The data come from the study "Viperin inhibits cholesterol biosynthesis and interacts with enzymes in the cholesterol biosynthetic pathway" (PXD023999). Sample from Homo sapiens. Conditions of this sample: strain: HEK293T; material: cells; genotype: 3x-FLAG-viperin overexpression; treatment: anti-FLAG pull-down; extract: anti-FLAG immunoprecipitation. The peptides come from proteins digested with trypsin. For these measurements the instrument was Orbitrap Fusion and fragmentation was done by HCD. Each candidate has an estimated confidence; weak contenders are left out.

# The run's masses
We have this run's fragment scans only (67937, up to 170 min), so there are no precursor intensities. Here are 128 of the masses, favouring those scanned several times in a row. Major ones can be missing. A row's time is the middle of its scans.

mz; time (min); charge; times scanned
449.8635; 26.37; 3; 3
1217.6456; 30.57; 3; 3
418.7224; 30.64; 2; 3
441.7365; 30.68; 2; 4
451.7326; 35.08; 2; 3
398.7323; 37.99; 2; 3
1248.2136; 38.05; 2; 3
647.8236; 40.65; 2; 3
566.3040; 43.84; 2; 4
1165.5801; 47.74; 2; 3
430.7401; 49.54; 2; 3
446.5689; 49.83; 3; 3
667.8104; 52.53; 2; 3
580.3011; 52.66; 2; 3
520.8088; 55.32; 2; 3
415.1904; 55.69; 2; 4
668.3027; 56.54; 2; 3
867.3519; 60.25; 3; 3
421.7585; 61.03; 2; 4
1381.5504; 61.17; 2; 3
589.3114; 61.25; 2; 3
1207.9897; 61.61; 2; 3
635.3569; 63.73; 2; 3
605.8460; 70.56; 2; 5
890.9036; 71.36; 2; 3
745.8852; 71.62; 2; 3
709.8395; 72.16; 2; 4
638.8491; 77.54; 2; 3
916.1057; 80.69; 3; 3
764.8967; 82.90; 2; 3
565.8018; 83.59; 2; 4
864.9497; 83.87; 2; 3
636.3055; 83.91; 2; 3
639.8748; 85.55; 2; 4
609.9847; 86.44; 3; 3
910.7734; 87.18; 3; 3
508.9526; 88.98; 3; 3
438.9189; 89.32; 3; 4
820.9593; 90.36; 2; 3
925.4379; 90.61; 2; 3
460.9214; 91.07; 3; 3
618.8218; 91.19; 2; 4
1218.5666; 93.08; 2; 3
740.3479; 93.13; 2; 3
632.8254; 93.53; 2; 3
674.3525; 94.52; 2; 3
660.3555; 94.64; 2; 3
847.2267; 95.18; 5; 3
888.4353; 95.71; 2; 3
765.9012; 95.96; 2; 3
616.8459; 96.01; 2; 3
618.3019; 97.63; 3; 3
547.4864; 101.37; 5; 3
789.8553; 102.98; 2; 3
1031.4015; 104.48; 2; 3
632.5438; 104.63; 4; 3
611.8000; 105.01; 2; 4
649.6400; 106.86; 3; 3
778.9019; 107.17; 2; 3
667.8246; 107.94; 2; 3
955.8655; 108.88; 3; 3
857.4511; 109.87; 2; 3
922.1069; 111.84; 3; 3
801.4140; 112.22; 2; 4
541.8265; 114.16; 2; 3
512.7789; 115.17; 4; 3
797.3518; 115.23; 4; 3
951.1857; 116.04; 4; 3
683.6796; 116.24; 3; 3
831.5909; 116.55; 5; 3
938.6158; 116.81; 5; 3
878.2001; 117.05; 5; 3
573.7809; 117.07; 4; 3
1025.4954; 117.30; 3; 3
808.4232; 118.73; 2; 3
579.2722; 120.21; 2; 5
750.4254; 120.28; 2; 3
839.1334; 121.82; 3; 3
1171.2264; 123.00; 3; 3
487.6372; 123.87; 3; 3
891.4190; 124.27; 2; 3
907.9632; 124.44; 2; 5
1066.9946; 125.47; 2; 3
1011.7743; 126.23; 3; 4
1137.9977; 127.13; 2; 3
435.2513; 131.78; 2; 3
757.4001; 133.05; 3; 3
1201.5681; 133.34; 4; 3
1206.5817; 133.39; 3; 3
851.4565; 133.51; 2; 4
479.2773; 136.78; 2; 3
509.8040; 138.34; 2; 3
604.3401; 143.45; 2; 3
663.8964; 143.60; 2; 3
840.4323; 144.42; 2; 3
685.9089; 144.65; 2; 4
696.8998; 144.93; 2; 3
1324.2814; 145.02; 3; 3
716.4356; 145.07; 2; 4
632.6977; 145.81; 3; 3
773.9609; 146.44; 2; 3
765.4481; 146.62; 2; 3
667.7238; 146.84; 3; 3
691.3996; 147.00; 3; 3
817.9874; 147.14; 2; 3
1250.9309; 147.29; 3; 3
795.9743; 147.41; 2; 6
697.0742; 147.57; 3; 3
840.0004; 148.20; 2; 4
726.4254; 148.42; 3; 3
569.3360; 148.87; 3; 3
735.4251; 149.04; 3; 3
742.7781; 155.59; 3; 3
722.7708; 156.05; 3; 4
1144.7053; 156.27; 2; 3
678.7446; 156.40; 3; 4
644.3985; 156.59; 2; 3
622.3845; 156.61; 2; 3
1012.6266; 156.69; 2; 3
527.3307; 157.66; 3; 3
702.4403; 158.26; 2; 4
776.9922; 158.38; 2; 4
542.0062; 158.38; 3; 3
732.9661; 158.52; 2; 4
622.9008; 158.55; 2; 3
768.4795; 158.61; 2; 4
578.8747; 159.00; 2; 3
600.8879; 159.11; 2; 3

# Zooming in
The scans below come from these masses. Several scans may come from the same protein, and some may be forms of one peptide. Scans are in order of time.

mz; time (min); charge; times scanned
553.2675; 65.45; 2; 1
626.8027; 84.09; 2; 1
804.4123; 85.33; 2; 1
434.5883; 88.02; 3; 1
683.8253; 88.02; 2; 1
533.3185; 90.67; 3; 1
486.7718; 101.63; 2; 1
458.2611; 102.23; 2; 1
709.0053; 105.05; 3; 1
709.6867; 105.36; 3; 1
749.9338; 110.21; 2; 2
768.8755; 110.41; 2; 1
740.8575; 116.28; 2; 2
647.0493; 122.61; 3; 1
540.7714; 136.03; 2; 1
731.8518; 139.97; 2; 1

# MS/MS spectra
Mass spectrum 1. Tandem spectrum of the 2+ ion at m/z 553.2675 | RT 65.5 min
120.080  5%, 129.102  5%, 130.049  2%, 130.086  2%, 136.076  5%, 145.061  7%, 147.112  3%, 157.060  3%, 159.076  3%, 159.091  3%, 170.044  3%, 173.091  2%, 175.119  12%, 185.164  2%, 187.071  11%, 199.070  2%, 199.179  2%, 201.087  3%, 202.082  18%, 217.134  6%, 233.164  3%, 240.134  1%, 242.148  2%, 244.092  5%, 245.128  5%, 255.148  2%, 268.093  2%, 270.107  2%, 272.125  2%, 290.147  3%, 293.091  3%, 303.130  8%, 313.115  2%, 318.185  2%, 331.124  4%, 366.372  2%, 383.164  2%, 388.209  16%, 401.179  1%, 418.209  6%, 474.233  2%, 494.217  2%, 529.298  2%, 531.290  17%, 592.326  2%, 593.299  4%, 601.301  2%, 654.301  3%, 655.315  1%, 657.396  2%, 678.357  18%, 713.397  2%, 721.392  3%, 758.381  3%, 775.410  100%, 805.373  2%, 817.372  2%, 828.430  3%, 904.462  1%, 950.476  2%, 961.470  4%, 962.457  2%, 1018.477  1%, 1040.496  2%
ID: SGGEPFLQDR
Confidence: 99%
From: S-adenosylmethionine-dependent nucleotide dehydratase RSAD2 (RSAD2, Q8WXG1)
Marked peaks: 175.12 [y1+], 290.15 [y2+], 418.21 [y3+], 531.29 [y4+], 678.36 [y5+], 775.41 [y6+], 388.21 [y6++], 904.46 [y7+], 961.47 [y8+], 145.06 [b2+], 202.08 [b3+], 331.12 [b4+], 401.18 [y3-NH3+], 758.38 [y6-NH3+], 313.12 [b4-H2O+], 303.13 [a4+], 159.08 [int GE-CO], 187.07 [int GE], 217.13 [int PF-CO], 242.15 [int LQ], 244.09 [int QD], 245.13 [int PF], 601.30 [int PFLQD], 120.08 [imm. F]

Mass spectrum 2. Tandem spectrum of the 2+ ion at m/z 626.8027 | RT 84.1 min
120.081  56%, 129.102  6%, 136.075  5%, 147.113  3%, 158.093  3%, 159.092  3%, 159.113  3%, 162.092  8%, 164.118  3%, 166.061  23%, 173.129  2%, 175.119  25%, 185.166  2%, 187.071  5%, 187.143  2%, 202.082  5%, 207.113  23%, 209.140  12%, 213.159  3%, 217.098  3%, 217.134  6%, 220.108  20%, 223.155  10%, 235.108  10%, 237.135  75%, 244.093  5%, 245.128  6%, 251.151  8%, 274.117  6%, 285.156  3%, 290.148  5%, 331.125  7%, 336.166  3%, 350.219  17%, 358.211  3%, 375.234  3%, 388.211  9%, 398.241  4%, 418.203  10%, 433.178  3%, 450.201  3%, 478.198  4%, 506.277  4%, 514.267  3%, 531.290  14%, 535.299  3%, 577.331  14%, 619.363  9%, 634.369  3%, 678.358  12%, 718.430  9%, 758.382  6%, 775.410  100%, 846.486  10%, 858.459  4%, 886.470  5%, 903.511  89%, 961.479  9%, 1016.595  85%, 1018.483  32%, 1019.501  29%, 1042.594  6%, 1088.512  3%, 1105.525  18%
Relative to scan 1, this peptide measures about 147.07 Da heavier. Recurring here: scan 1's y1+, y2+, y3+, y4+, y5+, y6+, y6++ and y8+. Shifted by that mass: scan 1's b4+ to 478.20 (b5+ here).
ID: FSGGEPFLQDR
Confidence: 99%
From: S-adenosylmethionine-dependent nucleotide dehydratase RSAD2 (RSAD2, Q8WXG1)
Marked peaks: 175.12 [y1+], 290.15 [y2+], 418.20 [y3+], 531.29 [y4+], 678.36 [y5+], 775.41 [y6+], 388.21 [y6++], 961.48 [y8+], 1018.48 [y9+], 1105.53 [y10+], 235.11 [b2+], 478.20 [b5+], 158.09 [y1-NH3+], 514.27 [y4-NH3+], 758.38 [y6-NH3+], 1088.51 [y10-NH3+], 217.10 [b2-H2O+], 274.12 [b3-H2O+], 207.11 [a2+], 450.20 [a5+], 202.08 [int SGG], 244.09 [int GGE], 331.13 [int SGGE], 358.21 [int PFL], 120.08 [imm. F]

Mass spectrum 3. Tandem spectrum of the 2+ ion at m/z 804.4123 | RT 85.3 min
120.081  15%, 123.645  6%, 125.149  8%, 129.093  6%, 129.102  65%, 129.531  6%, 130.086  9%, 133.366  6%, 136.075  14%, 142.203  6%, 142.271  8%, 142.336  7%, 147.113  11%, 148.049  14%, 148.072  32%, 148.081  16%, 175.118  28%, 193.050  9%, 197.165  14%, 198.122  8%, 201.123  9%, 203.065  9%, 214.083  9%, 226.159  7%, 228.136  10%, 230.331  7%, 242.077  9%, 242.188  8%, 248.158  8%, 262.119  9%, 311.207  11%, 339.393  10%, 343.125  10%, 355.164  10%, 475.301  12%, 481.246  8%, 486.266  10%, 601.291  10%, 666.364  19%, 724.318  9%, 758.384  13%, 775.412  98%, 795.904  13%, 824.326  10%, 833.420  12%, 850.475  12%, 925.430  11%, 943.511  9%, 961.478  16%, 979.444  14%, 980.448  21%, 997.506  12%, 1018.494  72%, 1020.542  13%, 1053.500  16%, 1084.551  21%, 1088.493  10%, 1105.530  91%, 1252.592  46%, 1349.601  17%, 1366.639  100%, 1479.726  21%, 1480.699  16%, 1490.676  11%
Compared with scan 2, the neutral mass is about 355.22 Da heavier. Shared peaks include scan 2's y1+, y6+, y8+, y9+ and y10+. Shifted by that mass: that scan's b5+ to 833.42 (b8+ here).
ID: KINFSGGEPFLQDR
Confidence: 99%
From: S-adenosylmethionine-dependent nucleotide dehydratase RSAD2 (RSAD2, Q8WXG1)
Marked peaks: 175.12 [y1+], 775.41 [y6+], 961.48 [y8+], 481.25 [y8++], 1018.49 [y9+], 1105.53 [y10+], 1252.59 [y11+], 1366.64 [y12+], 1479.73 [y13+], 242.19 [b2+], 833.42 [b8+], 758.38 [y6-NH3+], 1088.49 [y10-NH3+], 1349.60 [y12-NH3+], 486.27 [b4-NH3+], 795.90 [p-NH3++], 228.14 [int IN], 262.12 [int NF], 120.08 [imm. F]

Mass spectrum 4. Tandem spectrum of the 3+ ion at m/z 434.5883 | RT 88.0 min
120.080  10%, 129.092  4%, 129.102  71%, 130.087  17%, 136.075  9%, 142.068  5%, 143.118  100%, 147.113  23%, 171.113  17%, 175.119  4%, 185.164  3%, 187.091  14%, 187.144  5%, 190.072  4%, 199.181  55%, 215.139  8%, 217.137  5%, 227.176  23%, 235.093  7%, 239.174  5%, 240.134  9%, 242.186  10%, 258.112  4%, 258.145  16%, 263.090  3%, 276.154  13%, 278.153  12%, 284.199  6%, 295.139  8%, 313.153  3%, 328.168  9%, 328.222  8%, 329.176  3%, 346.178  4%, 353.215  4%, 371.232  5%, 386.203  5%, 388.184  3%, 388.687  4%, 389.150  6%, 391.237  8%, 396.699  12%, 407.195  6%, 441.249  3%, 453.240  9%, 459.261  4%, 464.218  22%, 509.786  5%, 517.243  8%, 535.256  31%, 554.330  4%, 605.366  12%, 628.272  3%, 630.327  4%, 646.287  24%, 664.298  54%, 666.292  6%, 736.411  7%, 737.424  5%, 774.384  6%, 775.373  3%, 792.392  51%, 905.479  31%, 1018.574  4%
ID: GLLLLKEAGMEK
Confidence: 99%
From: S-adenosylmethionine-dependent nucleotide dehydratase RSAD2 (RSAD2, Q8WXG1)
Marked peaks: 147.11 [y1+], 276.15 [y2+], 407.20 [y3+], 464.22 [y4+], 535.26 [y5+], 664.30 [y6+], 792.39 [y7+], 396.70 [y7++], 905.48 [y8+], 453.24 [y8++], 1018.57 [y9+], 509.79 [y9++], 171.11 [b2+], 284.20 [b3+], 129.10 [y1-H2O+], 130.09 [y1-NH3+], 258.15 [y2-H2O+], 517.24 [y5-H2O+], 646.29 [y6-H2O+], 774.38 [y7-H2O+], 775.37 [y7-NH3+], 388.18 [y7-NH3++], 143.12 [a2+], 199.18 [int LL-CO], 227.18 [int LL], 242.19 [int LK], 371.23 [int LKE], 386.20 [int KEAG], 389.15 [int EAGM]

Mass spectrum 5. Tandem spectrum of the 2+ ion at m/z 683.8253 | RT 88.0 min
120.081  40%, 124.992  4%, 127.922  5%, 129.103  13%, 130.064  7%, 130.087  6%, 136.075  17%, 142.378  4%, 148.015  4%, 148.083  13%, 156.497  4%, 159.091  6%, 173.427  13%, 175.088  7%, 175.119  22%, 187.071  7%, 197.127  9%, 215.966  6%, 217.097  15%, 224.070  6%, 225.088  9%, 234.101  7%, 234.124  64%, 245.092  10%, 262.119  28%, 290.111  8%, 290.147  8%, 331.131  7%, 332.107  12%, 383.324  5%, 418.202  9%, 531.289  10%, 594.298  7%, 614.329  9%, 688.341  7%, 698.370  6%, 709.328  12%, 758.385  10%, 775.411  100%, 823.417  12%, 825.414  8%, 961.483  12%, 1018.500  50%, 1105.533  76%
Against scan 2, this peptide measures about 114.05 Da heavier. Shared peaks include scan 2's y1+, y2+, y3+, y4+, y6+, y8+, y9+ and y10+.
ID: NFSGGEPFLQDR
Confidence: 99%
From: S-adenosylmethionine-dependent nucleotide dehydratase RSAD2 (RSAD2, Q8WXG1)
Marked peaks: 175.12 [y1+], 290.15 [y2+], 418.20 [y3+], 531.29 [y4+], 775.41 [y6+], 961.48 [y8+], 1018.50 [y9+], 1105.53 [y10+], 262.12 [b2+], 758.39 [y6-NH3+], 245.09 [b2-NH3+], 234.12 [a2+], 187.07 [int GE], 120.08 [imm. F]

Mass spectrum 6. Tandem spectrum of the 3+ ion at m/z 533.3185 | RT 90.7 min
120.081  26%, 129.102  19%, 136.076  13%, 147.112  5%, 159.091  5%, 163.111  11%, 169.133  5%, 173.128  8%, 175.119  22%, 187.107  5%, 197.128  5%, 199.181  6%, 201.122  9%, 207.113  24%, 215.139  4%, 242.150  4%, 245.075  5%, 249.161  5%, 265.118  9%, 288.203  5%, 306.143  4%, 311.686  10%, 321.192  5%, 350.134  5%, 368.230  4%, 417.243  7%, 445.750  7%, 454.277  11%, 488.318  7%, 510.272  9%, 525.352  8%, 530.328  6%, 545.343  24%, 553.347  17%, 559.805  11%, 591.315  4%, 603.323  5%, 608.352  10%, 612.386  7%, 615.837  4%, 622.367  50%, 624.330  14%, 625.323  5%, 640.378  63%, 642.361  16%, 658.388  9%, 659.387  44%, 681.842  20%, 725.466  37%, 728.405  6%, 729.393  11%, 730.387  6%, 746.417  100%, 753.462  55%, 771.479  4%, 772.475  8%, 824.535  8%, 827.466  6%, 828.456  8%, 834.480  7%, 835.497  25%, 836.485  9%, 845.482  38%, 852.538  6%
ID: RLPSVSIVSNGSLIR
Confidence: 99%
From: S-adenosylmethionine-dependent nucleotide dehydratase RSAD2 (RSAD2, Q8WXG1)
Marked peaks: 175.12 [y1+], 288.20 [y2+], 488.32 [y4+], 545.34 [y5+], 659.39 [y6+], 746.42 [y7+], 845.48 [y8+], 454.28 [b4+], 553.35 [b5+], 640.38 [b6+], 753.46 [b7+], 852.54 [b8+], 642.36 [y6-NH3+], 321.19 [y6-H2O++], 728.41 [y7-H2O+], 729.39 [y7-NH3+], 828.46 [y8-NH3+], 622.37 [b6-H2O+], 311.69 [b6-H2O++], 368.23 [b7-H2O++], 835.50 [b8-NH3+], 525.35 [a5+], 612.39 [a6+], 725.47 [a7+], 824.54 [a8+], 173.13 [int SI-CO], 187.11 [int SV], 201.12 [int SI]

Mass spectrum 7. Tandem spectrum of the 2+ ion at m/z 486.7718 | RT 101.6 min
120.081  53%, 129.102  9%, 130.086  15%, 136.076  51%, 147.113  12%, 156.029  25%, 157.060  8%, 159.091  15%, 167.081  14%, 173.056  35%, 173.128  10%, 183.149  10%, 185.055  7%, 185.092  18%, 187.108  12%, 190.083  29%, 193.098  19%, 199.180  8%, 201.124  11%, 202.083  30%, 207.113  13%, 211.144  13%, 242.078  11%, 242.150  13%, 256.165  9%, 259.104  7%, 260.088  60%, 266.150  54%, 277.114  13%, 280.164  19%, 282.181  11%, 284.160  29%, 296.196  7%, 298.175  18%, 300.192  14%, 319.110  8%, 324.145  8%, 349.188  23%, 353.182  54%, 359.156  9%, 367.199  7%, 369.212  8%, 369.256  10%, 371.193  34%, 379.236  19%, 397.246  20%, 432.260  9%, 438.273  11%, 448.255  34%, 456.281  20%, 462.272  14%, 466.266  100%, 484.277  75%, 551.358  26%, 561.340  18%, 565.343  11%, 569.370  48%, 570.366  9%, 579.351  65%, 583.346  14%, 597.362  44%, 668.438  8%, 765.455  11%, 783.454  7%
ID: LPSVSIVSNG
Confidence: 99%
From: S-adenosylmethionine-dependent nucleotide dehydratase RSAD2 (RSAD2, Q8WXG1)
Marked peaks: 190.08 [y2+], 277.11 [y3+], 211.14 [b2+], 298.18 [b3+], 397.25 [b4+], 484.28 [b5+], 597.36 [b6+], 783.45 [b8+], 173.06 [y2-NH3+], 259.10 [y3-H2O+], 260.09 [y3-NH3+], 359.16 [y4-NH3+], 280.16 [b3-H2O+], 379.24 [b4-H2O+], 466.27 [b5-H2O+], 579.35 [b6-H2O+], 765.46 [b8-H2O+], 183.15 [a2+], 456.28 [a5+], 266.15 [int PSV-H2O], 282.18 [int VSI-H2O], 284.16 [int PSV], 300.19 [int VSI], 371.19 [int PSVS], 583.35 [int PSVSIV]

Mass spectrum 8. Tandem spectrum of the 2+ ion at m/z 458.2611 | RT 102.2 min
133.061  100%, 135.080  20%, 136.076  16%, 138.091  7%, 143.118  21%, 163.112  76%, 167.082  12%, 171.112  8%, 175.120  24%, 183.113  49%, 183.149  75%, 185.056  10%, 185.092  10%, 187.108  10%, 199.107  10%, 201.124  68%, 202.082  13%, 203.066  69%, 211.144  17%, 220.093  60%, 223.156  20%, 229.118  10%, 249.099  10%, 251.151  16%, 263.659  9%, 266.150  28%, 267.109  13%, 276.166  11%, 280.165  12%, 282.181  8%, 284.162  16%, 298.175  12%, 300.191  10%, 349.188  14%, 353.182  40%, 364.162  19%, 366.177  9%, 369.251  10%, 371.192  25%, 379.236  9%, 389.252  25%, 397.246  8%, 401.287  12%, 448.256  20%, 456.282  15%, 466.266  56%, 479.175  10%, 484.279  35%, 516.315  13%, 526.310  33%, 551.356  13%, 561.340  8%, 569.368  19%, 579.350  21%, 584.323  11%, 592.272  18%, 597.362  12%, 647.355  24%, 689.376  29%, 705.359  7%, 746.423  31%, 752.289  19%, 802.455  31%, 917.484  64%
Relative to scan 7, the neutral mass is about 57.02 Da lighter. Recurring here: scan 7's b2+, b3+, b4+, b5+ and b6+. Moved by the same mass: scan 7's y2+ to 133.06 (y1+ here), y3+ to 220.09 (y2+ here).
ID: LPSVSIVSN
Confidence: 99%
From: S-adenosylmethionine-dependent nucleotide dehydratase RSAD2 (RSAD2, Q8WXG1)
Marked peaks: 133.06 [y1+], 220.09 [y2+], 211.14 [b2+], 298.18 [b3+], 397.25 [b4+], 484.28 [b5+], 597.36 [b6+], 202.08 [y2-H2O+], 203.07 [y2-NH3+], 280.17 [b3-H2O+], 379.24 [b4-H2O+], 466.27 [b5-H2O+], 579.35 [b6-H2O+], 183.15 [a2+], 369.25 [a4+], 456.28 [a5+], 569.37 [a6+], 266.15 [int PSV-H2O], 282.18 [int VSI-H2O], 284.16 [int PSV], 300.19 [int VSI], 371.19 [int PSVS]

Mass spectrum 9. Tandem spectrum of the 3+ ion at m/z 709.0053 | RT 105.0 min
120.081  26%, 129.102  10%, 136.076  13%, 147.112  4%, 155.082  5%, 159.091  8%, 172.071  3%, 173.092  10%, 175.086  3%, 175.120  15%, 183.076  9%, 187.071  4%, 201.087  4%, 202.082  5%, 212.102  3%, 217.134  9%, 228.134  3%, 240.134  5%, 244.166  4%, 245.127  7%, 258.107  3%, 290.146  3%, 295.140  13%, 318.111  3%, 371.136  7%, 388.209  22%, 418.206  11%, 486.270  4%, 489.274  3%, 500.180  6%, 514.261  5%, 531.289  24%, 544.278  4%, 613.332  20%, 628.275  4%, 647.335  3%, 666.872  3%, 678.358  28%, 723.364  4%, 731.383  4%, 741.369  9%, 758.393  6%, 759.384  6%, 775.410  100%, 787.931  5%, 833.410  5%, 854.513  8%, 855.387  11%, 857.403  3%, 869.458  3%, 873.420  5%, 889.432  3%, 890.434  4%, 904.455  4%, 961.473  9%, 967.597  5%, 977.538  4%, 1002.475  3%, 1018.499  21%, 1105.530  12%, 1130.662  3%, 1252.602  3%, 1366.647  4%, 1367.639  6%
Compared with scan 3, this peptide measures about 517.18 Da heavier. The peaks in common include that scan's y1+, y6+, y8+, y9+, y10+, y11+ and y12+. Shifted by that mass: that scan's b2+ to 759.38 (b7+ here).
ID: EAGMEKINFSGGEPFLQDR
Confidence: 99%
From: S-adenosylmethionine-dependent nucleotide dehydratase RSAD2 (RSAD2, Q8WXG1)
Marked peaks: 175.12 [y1+], 290.15 [y2+], 418.21 [y3+], 531.29 [y4+], 678.36 [y5+], 775.41 [y6+], 388.21 [y6++], 904.46 [y7+], 961.47 [y8+], 1018.50 [y9+], 1105.53 [y10+], 1252.60 [y11+], 1366.65 [y12+], 201.09 [b2+], 258.11 [b3+], 759.38 [b7+], 873.42 [b8+], 514.26 [y4-NH3+], 758.39 [y6-NH3+], 183.08 [b2-H2O+], 371.14 [b4-H2O+], 500.18 [b5-H2O+], 628.28 [b6-H2O+], 741.37 [b7-H2O+], 1002.48 [b9-H2O+], 173.09 [a2+], 731.38 [a7+], 187.07 [int GE], 202.08 [int SGG], 217.13 [int PF-CO], 228.13 [int IN], 245.13 [int PF], 318.11 [int GME], 486.27 [int PFLQ], 120.08 [imm. F], 1367.64 [y12+ isotope]

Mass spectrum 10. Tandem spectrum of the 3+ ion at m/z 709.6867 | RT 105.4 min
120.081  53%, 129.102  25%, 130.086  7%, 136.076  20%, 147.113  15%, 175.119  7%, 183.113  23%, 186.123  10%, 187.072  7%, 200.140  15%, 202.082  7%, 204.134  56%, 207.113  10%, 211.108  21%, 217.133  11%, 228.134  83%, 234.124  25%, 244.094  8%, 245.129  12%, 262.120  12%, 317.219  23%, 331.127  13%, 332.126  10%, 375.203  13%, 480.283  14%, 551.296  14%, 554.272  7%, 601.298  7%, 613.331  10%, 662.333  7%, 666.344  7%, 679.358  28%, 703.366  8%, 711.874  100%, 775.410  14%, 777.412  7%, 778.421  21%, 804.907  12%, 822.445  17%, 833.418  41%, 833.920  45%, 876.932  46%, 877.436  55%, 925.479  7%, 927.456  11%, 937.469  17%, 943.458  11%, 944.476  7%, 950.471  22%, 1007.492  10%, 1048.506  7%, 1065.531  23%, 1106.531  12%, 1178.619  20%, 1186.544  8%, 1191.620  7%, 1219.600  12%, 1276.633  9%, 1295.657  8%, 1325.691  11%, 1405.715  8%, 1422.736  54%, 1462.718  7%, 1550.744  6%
ID: INFSGGEPFLQDRGEYLGK
Confidence: 99%
From: S-adenosylmethionine-dependent nucleotide dehydratase RSAD2 (RSAD2, Q8WXG1)
Marked peaks: 147.11 [y1+], 204.13 [y2+], 317.22 [y3+], 480.28 [y4+], 666.34 [y6+], 822.45 [y7+], 937.47 [y8+], 1065.53 [y9+], 1178.62 [y10+], 1325.69 [y11+], 1422.74 [y12+], 711.87 [y12++], 804.91 [y14++], 833.42 [y15++], 876.93 [y16++], 950.47 [y17++], 1007.49 [y18++], 228.13 [b2+], 375.20 [b3+], 129.10 [y1-H2O+], 130.09 [y1-NH3+], 186.12 [y2-H2O+], 1048.51 [y9-NH3+], 1405.72 [y12-NH3+], 703.37 [y12-NH3++], 211.11 [b2-NH3+], 200.14 [a2+], 187.07 [int GE], 202.08 [int SGG], 217.13 [int PF-CO], 234.12 [int NF-CO], 244.09 [int QD], 245.13 [int PF], 262.12 [int NF], 331.13 [int SGGE], 601.30 [int PFLQD], 120.08 [imm. F], 136.08 [imm. Y], 833.92 [y15++ isotope], 877.44 [y16++ isotope]

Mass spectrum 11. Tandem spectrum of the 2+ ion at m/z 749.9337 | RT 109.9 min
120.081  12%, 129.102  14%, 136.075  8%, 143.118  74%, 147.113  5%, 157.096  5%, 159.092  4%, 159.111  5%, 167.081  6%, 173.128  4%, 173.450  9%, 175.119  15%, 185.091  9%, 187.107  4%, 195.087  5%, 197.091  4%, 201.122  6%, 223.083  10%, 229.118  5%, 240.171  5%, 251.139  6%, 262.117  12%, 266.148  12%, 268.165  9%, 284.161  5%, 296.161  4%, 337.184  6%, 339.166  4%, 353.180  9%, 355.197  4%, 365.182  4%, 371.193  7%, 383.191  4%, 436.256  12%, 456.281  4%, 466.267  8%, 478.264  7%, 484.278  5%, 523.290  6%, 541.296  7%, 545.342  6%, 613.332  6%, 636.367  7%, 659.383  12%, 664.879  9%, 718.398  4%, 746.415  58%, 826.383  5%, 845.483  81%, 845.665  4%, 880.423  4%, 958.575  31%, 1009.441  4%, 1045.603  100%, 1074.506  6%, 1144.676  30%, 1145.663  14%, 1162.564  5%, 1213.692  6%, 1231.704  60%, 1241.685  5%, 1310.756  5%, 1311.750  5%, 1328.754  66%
Against scan 6, the neutral mass is about 99.08 Da lighter. The peaks in common include that scan's y1+, y5+, y6+, y7+ and y8+. Shifted by that mass: that scan's b4+ to 355.20 (b3+ here), b6+ to 541.30 (b5+ here).
ID: [+57.0215]-LPSVSIVSNGSLIR
Confidence: 70%
Competing matches: something else [30%]
From: S-adenosylmethionine-dependent nucleotide dehydratase RSAD2 (RSAD2, Q8WXG1), if the peptide is right
Marked peaks: 175.12 [y1+], 545.34 [y5+], 659.38 [y6+], 746.42 [y7+], 845.48 [y8+], 958.58 [y9+], 1045.60 [y10+], 1144.68 [y11+], 1231.70 [y12+], 1328.75 [y13+], 664.88 [y13++], 268.17 [b2+], 355.20 [b3+], 541.30 [b5+], 1213.69 [y12-H2O+], 337.18 [b3-H2O+], 436.26 [b4-H2O+], 523.29 [b5-H2O+], 636.37 [b6-H2O+], 143.12 [a1+], 240.17 [a2+], 157.10 [int PS-CO], 159.11 [int SV-CO], 167.08 [int PS-H2O], 173.13 [int SI-CO], 185.09 [int PS], 187.11 [int SV], 201.12 [int SI], 266.15 [int PSV-H2O], 284.16 [int PSV], 371.19 [int PSVS], 484.28 [int PSVSI]

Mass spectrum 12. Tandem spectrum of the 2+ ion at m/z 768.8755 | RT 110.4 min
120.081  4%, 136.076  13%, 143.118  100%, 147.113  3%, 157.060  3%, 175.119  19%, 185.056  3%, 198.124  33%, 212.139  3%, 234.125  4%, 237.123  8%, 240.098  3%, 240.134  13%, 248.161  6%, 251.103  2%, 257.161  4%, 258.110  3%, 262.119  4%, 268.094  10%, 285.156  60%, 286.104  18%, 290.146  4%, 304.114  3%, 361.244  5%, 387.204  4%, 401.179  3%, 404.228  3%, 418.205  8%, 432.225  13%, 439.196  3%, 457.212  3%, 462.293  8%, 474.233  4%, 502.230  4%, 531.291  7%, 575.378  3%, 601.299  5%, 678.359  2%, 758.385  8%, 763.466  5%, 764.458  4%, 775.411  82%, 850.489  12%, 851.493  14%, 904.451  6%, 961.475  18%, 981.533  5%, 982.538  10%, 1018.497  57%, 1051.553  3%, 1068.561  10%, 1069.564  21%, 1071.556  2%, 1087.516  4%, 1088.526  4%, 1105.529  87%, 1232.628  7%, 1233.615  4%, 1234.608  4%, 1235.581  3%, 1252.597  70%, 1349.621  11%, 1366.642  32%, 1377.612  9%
Against scan 3, this peptide measures about 71.07 Da lighter. Shared peaks include scan 3's y1+, y6+, y8+, y9+, y10+, y11+ and y12+.
ID: [+57.0215]-INFSGGEPFLQDR
Confidence: 85%
Competing matches: something else [15%]
From: S-adenosylmethionine-dependent nucleotide dehydratase RSAD2 (RSAD2, Q8WXG1)
Marked peaks: 175.12 [y1+], 290.15 [y2+], 418.21 [y3+], 531.29 [y4+], 678.36 [y5+], 775.41 [y6+], 904.45 [y7+], 961.48 [y8+], 1018.50 [y9+], 1105.53 [y10+], 1252.60 [y11+], 1366.64 [y12+], 285.16 [b2+], 432.23 [b3+], 401.18 [y3-NH3+], 758.39 [y6-NH3+], 1087.52 [y10-H2O+], 1235.58 [y11-NH3+], 1349.62 [y12-NH3+], 502.23 [b4-NH3+], 143.12 [a1+], 257.16 [a2+], 404.23 [a3+], 234.13 [int NF-CO], 262.12 [int NF], 601.30 [int PFLQD], 120.08 [imm. F], 1088.53 [y10-H2O+ isotope]

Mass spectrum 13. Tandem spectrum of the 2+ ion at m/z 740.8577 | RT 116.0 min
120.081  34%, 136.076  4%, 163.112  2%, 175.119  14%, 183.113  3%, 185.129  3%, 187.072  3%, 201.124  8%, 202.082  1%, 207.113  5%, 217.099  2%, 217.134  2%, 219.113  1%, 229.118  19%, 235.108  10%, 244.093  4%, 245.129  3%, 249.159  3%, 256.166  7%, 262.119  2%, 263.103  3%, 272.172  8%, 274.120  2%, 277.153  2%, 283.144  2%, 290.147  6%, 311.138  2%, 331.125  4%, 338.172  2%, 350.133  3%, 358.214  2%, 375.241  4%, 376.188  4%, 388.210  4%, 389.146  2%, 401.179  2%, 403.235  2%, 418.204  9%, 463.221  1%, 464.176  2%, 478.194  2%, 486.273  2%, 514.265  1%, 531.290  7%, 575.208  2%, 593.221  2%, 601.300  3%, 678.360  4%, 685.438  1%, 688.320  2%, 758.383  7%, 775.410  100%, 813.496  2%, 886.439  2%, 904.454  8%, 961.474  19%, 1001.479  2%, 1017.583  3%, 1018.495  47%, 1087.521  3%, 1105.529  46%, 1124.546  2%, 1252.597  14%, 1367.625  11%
Relative to scan 12, this peptide measures about 56.04 Da lighter. Recurring here: that scan's y4+, y5+, y6+, y7+, y8+, y9+, y10+ and y11+. Moved by the same mass: that scan's b2+ to 229.12, b3+ to 376.19.
ID: IN[+0.9840]FSGGEPFLQDR
Confidence: 99%
From: S-adenosylmethionine-dependent nucleotide dehydratase RSAD2 (RSAD2, Q8WXG1)
Marked peaks: 175.12 [y1+], 290.15 [y2+], 418.20 [y3+], 531.29 [y4+], 678.36 [y5+], 775.41 [y6+], 388.21 [y6++], 904.45 [y7+], 961.47 [y8+], 1018.50 [y9+], 1105.53 [y10+], 1252.60 [y11+], 1367.63 [y12+], 229.12 [b2+], 376.19 [b3+], 463.22 [b4+], 401.18 [y3-NH3+], 514.27 [y4-NH3+], 758.38 [y6-NH3+], 886.44 [y7-H2O+], 1001.48 [y9-NH3+], 1087.52 [y10-H2O+], 201.12 [a2+], 187.07 [int GE], 202.08 [int SGG], 207.11 [int FS-CO], 217.10 [int FS-H2O], 217.13 [int PF-CO], 235.11 [int FS], 244.09 [int QD], 245.13 [int PF], 263.10 [int N[+0.9840]F], 331.13 [int SGGE], 350.13 [int N[+0.9840]FS], 358.21 [int PFL], 486.27 [int PFLQ], 601.30 [int PFLQD], 120.08 [imm. F]

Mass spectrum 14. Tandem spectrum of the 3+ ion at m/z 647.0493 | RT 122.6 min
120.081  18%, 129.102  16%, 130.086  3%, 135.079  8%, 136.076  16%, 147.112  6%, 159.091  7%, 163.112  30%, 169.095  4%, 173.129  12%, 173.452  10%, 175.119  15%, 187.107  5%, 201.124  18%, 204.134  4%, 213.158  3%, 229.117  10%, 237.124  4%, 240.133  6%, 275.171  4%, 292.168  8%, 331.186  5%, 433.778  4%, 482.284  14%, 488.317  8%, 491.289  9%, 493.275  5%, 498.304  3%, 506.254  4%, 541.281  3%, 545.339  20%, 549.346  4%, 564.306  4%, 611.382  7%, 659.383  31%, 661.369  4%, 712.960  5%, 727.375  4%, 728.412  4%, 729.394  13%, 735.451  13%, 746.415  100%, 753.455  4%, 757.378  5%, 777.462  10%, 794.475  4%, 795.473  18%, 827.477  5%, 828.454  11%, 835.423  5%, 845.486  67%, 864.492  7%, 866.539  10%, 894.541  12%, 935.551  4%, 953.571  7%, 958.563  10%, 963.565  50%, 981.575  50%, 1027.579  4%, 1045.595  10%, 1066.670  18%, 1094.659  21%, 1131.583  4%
Compared with scan 6, this peptide measures about 341.19 Da heavier. Recurring here: scan 6's y1+, y4+, y5+, y6+, y7+ and y8+. Shifted by that mass: scan 6's b4+ to 795.47 (b7+ here), b5+ to 894.54 (b8+ here), b6+ to 981.58 (b9+ here), b7+ to 1094.66 (b10+ here).
ID: VELRLPSVSIVSNGSLIR
Confidence: 99%
From: S-adenosylmethionine-dependent nucleotide dehydratase RSAD2 (RSAD2, Q8WXG1)
Marked peaks: 175.12 [y1+], 488.32 [y4+], 545.34 [y5+], 659.38 [y6+], 746.42 [y7+], 845.49 [y8+], 958.56 [y9+], 1045.60 [y10+], 229.12 [b2+], 498.30 [b4+], 611.38 [b5+], 795.47 [b7+], 894.54 [b8+], 981.58 [b9+], 491.29 [b9++], 1094.66 [b10+], 728.41 [y7-H2O+], 729.39 [y7-NH3+], 827.48 [y8-H2O+], 828.45 [y8-NH3+], 1027.58 [y10-H2O+], 777.46 [b7-H2O+], 963.57 [b9-H2O+], 482.28 [b9-H2O++], 201.12 [a2+], 953.57 [a9+], 169.10 [int SV-H2O], 187.11 [int SV], 213.16 [int IV]

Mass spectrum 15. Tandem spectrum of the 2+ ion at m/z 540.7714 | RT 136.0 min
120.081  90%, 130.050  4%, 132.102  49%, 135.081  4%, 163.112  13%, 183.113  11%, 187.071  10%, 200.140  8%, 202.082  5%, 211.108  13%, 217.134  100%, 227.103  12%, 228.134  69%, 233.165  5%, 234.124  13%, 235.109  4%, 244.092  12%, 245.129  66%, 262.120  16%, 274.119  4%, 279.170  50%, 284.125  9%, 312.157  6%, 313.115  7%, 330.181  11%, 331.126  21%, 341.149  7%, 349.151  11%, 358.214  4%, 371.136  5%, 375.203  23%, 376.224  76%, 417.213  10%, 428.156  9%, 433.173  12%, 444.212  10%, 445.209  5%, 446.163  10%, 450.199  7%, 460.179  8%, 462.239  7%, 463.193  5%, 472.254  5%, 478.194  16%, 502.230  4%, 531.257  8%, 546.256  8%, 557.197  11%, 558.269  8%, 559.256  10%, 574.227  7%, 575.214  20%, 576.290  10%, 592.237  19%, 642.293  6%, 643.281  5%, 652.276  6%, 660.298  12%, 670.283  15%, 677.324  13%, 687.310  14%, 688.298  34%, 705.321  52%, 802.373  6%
Against scan 10, this peptide measures about 1046.51 Da lighter. Shared peaks include that scan's b2+ and b3+. Shifted by that mass: scan 10's y12+ to 376.22 (y3+ here).
ID: INFSGGEPFL
Confidence: 99%
From: S-adenosylmethionine-dependent nucleotide dehydratase RSAD2 (RSAD2, Q8WXG1)
Marked peaks: 132.10 [y1+], 279.17 [y2+], 376.22 [y3+], 228.13 [b2+], 375.20 [b3+], 462.24 [b4+], 705.32 [b7+], 802.37 [b8+], 358.21 [y3-H2O+], 211.11 [b2-NH3+], 445.21 [b4-NH3+], 502.23 [b5-NH3+], 558.27 [b6-H2O+], 559.26 [b6-NH3+], 687.31 [b7-H2O+], 688.30 [b7-NH3+], 200.14 [a2+], 677.32 [a7+], 187.07 [int GE], 202.08 [int SGG], 217.13 [int PF-CO], 227.10 [int EP], 234.12 [int NF-CO], 235.11 [int FS], 244.09 [int GGE], 245.13 [int PF], 262.12 [int NF], 284.13 [int GEP], 331.13 [int SGGE], 349.15 [int NFS], 120.08 [imm. F]

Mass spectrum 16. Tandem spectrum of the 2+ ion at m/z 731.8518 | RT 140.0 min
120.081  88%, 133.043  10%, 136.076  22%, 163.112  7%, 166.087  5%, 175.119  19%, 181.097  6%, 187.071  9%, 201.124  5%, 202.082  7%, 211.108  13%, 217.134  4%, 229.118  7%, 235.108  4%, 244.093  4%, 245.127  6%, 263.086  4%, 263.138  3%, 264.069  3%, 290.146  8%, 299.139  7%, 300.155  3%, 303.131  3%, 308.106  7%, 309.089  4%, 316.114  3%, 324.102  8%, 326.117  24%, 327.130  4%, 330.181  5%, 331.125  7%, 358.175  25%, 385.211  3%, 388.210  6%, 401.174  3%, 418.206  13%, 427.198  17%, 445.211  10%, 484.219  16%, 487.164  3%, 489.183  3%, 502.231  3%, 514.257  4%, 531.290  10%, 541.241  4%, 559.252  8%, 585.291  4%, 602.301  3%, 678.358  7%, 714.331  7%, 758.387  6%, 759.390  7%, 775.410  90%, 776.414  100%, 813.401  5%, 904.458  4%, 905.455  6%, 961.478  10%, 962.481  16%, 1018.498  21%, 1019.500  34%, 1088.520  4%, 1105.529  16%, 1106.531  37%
Relative to scan 12, the neutral mass is about 74.05 Da lighter. The peaks in common include that scan's y3+, y4+, y5+, y6+, y7+, y8+, y9+ and y10+. Moved by the same mass: scan 12's b2+ to 211.11, b3+ to 358.18.
ID: IN[-17.0265]FSGGEPFLQDR
Confidence: 75%
Competing matches: something else [25%]
From: S-adenosylmethionine-dependent nucleotide dehydratase RSAD2 (RSAD2, Q8WXG1), if the peptide is right
Marked peaks: 175.12 [y1+], 290.15 [y2+], 418.21 [y3+], 531.29 [y4+], 678.36 [y5+], 775.41 [y6+], 388.21 [y6++], 904.46 [y7+], 961.48 [y8+], 1018.50 [y9+], 1105.53 [y10+], 211.11 [b2+], 358.18 [b3+], 445.21 [b4+], 502.23 [b5+], 559.25 [b6+], 758.39 [y6-NH3+], 427.20 [b4-H2O+], 484.22 [b5-H2O+], 541.24 [b6-H2O+], 330.18 [a3+], 187.07 [int GE], 202.08 [int SGG], 217.13 [int PF-CO], 235.11 [int FS], 244.09 [int QD], 245.13 [int PF], 331.13 [int SGGE], 120.08 [imm. F]

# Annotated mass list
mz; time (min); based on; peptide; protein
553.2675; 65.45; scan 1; SGGEPFLQDR; RSAD2
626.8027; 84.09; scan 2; FSGGEPFLQDR; RSAD2
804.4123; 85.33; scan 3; KINFSGGEPFLQDR; RSAD2
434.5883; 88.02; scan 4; GLLLLKEAGMEK; RSAD2
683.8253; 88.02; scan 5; NFSGGEPFLQDR; RSAD2
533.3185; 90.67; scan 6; RLPSVSIVSNGSLIR; RSAD2
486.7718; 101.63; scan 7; LPSVSIVSNG; RSAD2
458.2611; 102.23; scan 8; LPSVSIVSN; RSAD2
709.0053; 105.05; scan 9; EAGMEKINFSGGEPFLQDR; RSAD2
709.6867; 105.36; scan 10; INFSGGEPFLQDRGEYLGK; RSAD2
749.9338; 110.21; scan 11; [+57.0215]-LPSVSIVSNGSLIR (uncertain); RSAD2, if the peptide is right
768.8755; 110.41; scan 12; [+57.0215]-INFSGGEPFLQDR; RSAD2
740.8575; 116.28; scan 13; IN[+0.9840]FSGGEPFLQDR; RSAD2
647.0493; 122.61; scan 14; VELRLPSVSIVSNGSLIR; RSAD2
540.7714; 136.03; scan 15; INFSGGEPFL; RSAD2
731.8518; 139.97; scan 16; IN[-17.0265]FSGGEPFLQDR (uncertain); RSAD2, if the peptide is right

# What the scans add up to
- Scans 1, 2, 3, 4, 5, 6, 7, 8, 9, 10, 12, 13, 14 and 15: 13 peptides of S-adenosylmethionine-dependent nucleotide dehydratase RSAD2 (RSAD2, Q8WXG1). These scans cover residues 108-138 and 145-162 of its 361 residues. Scans 11 and 16 may belong here too.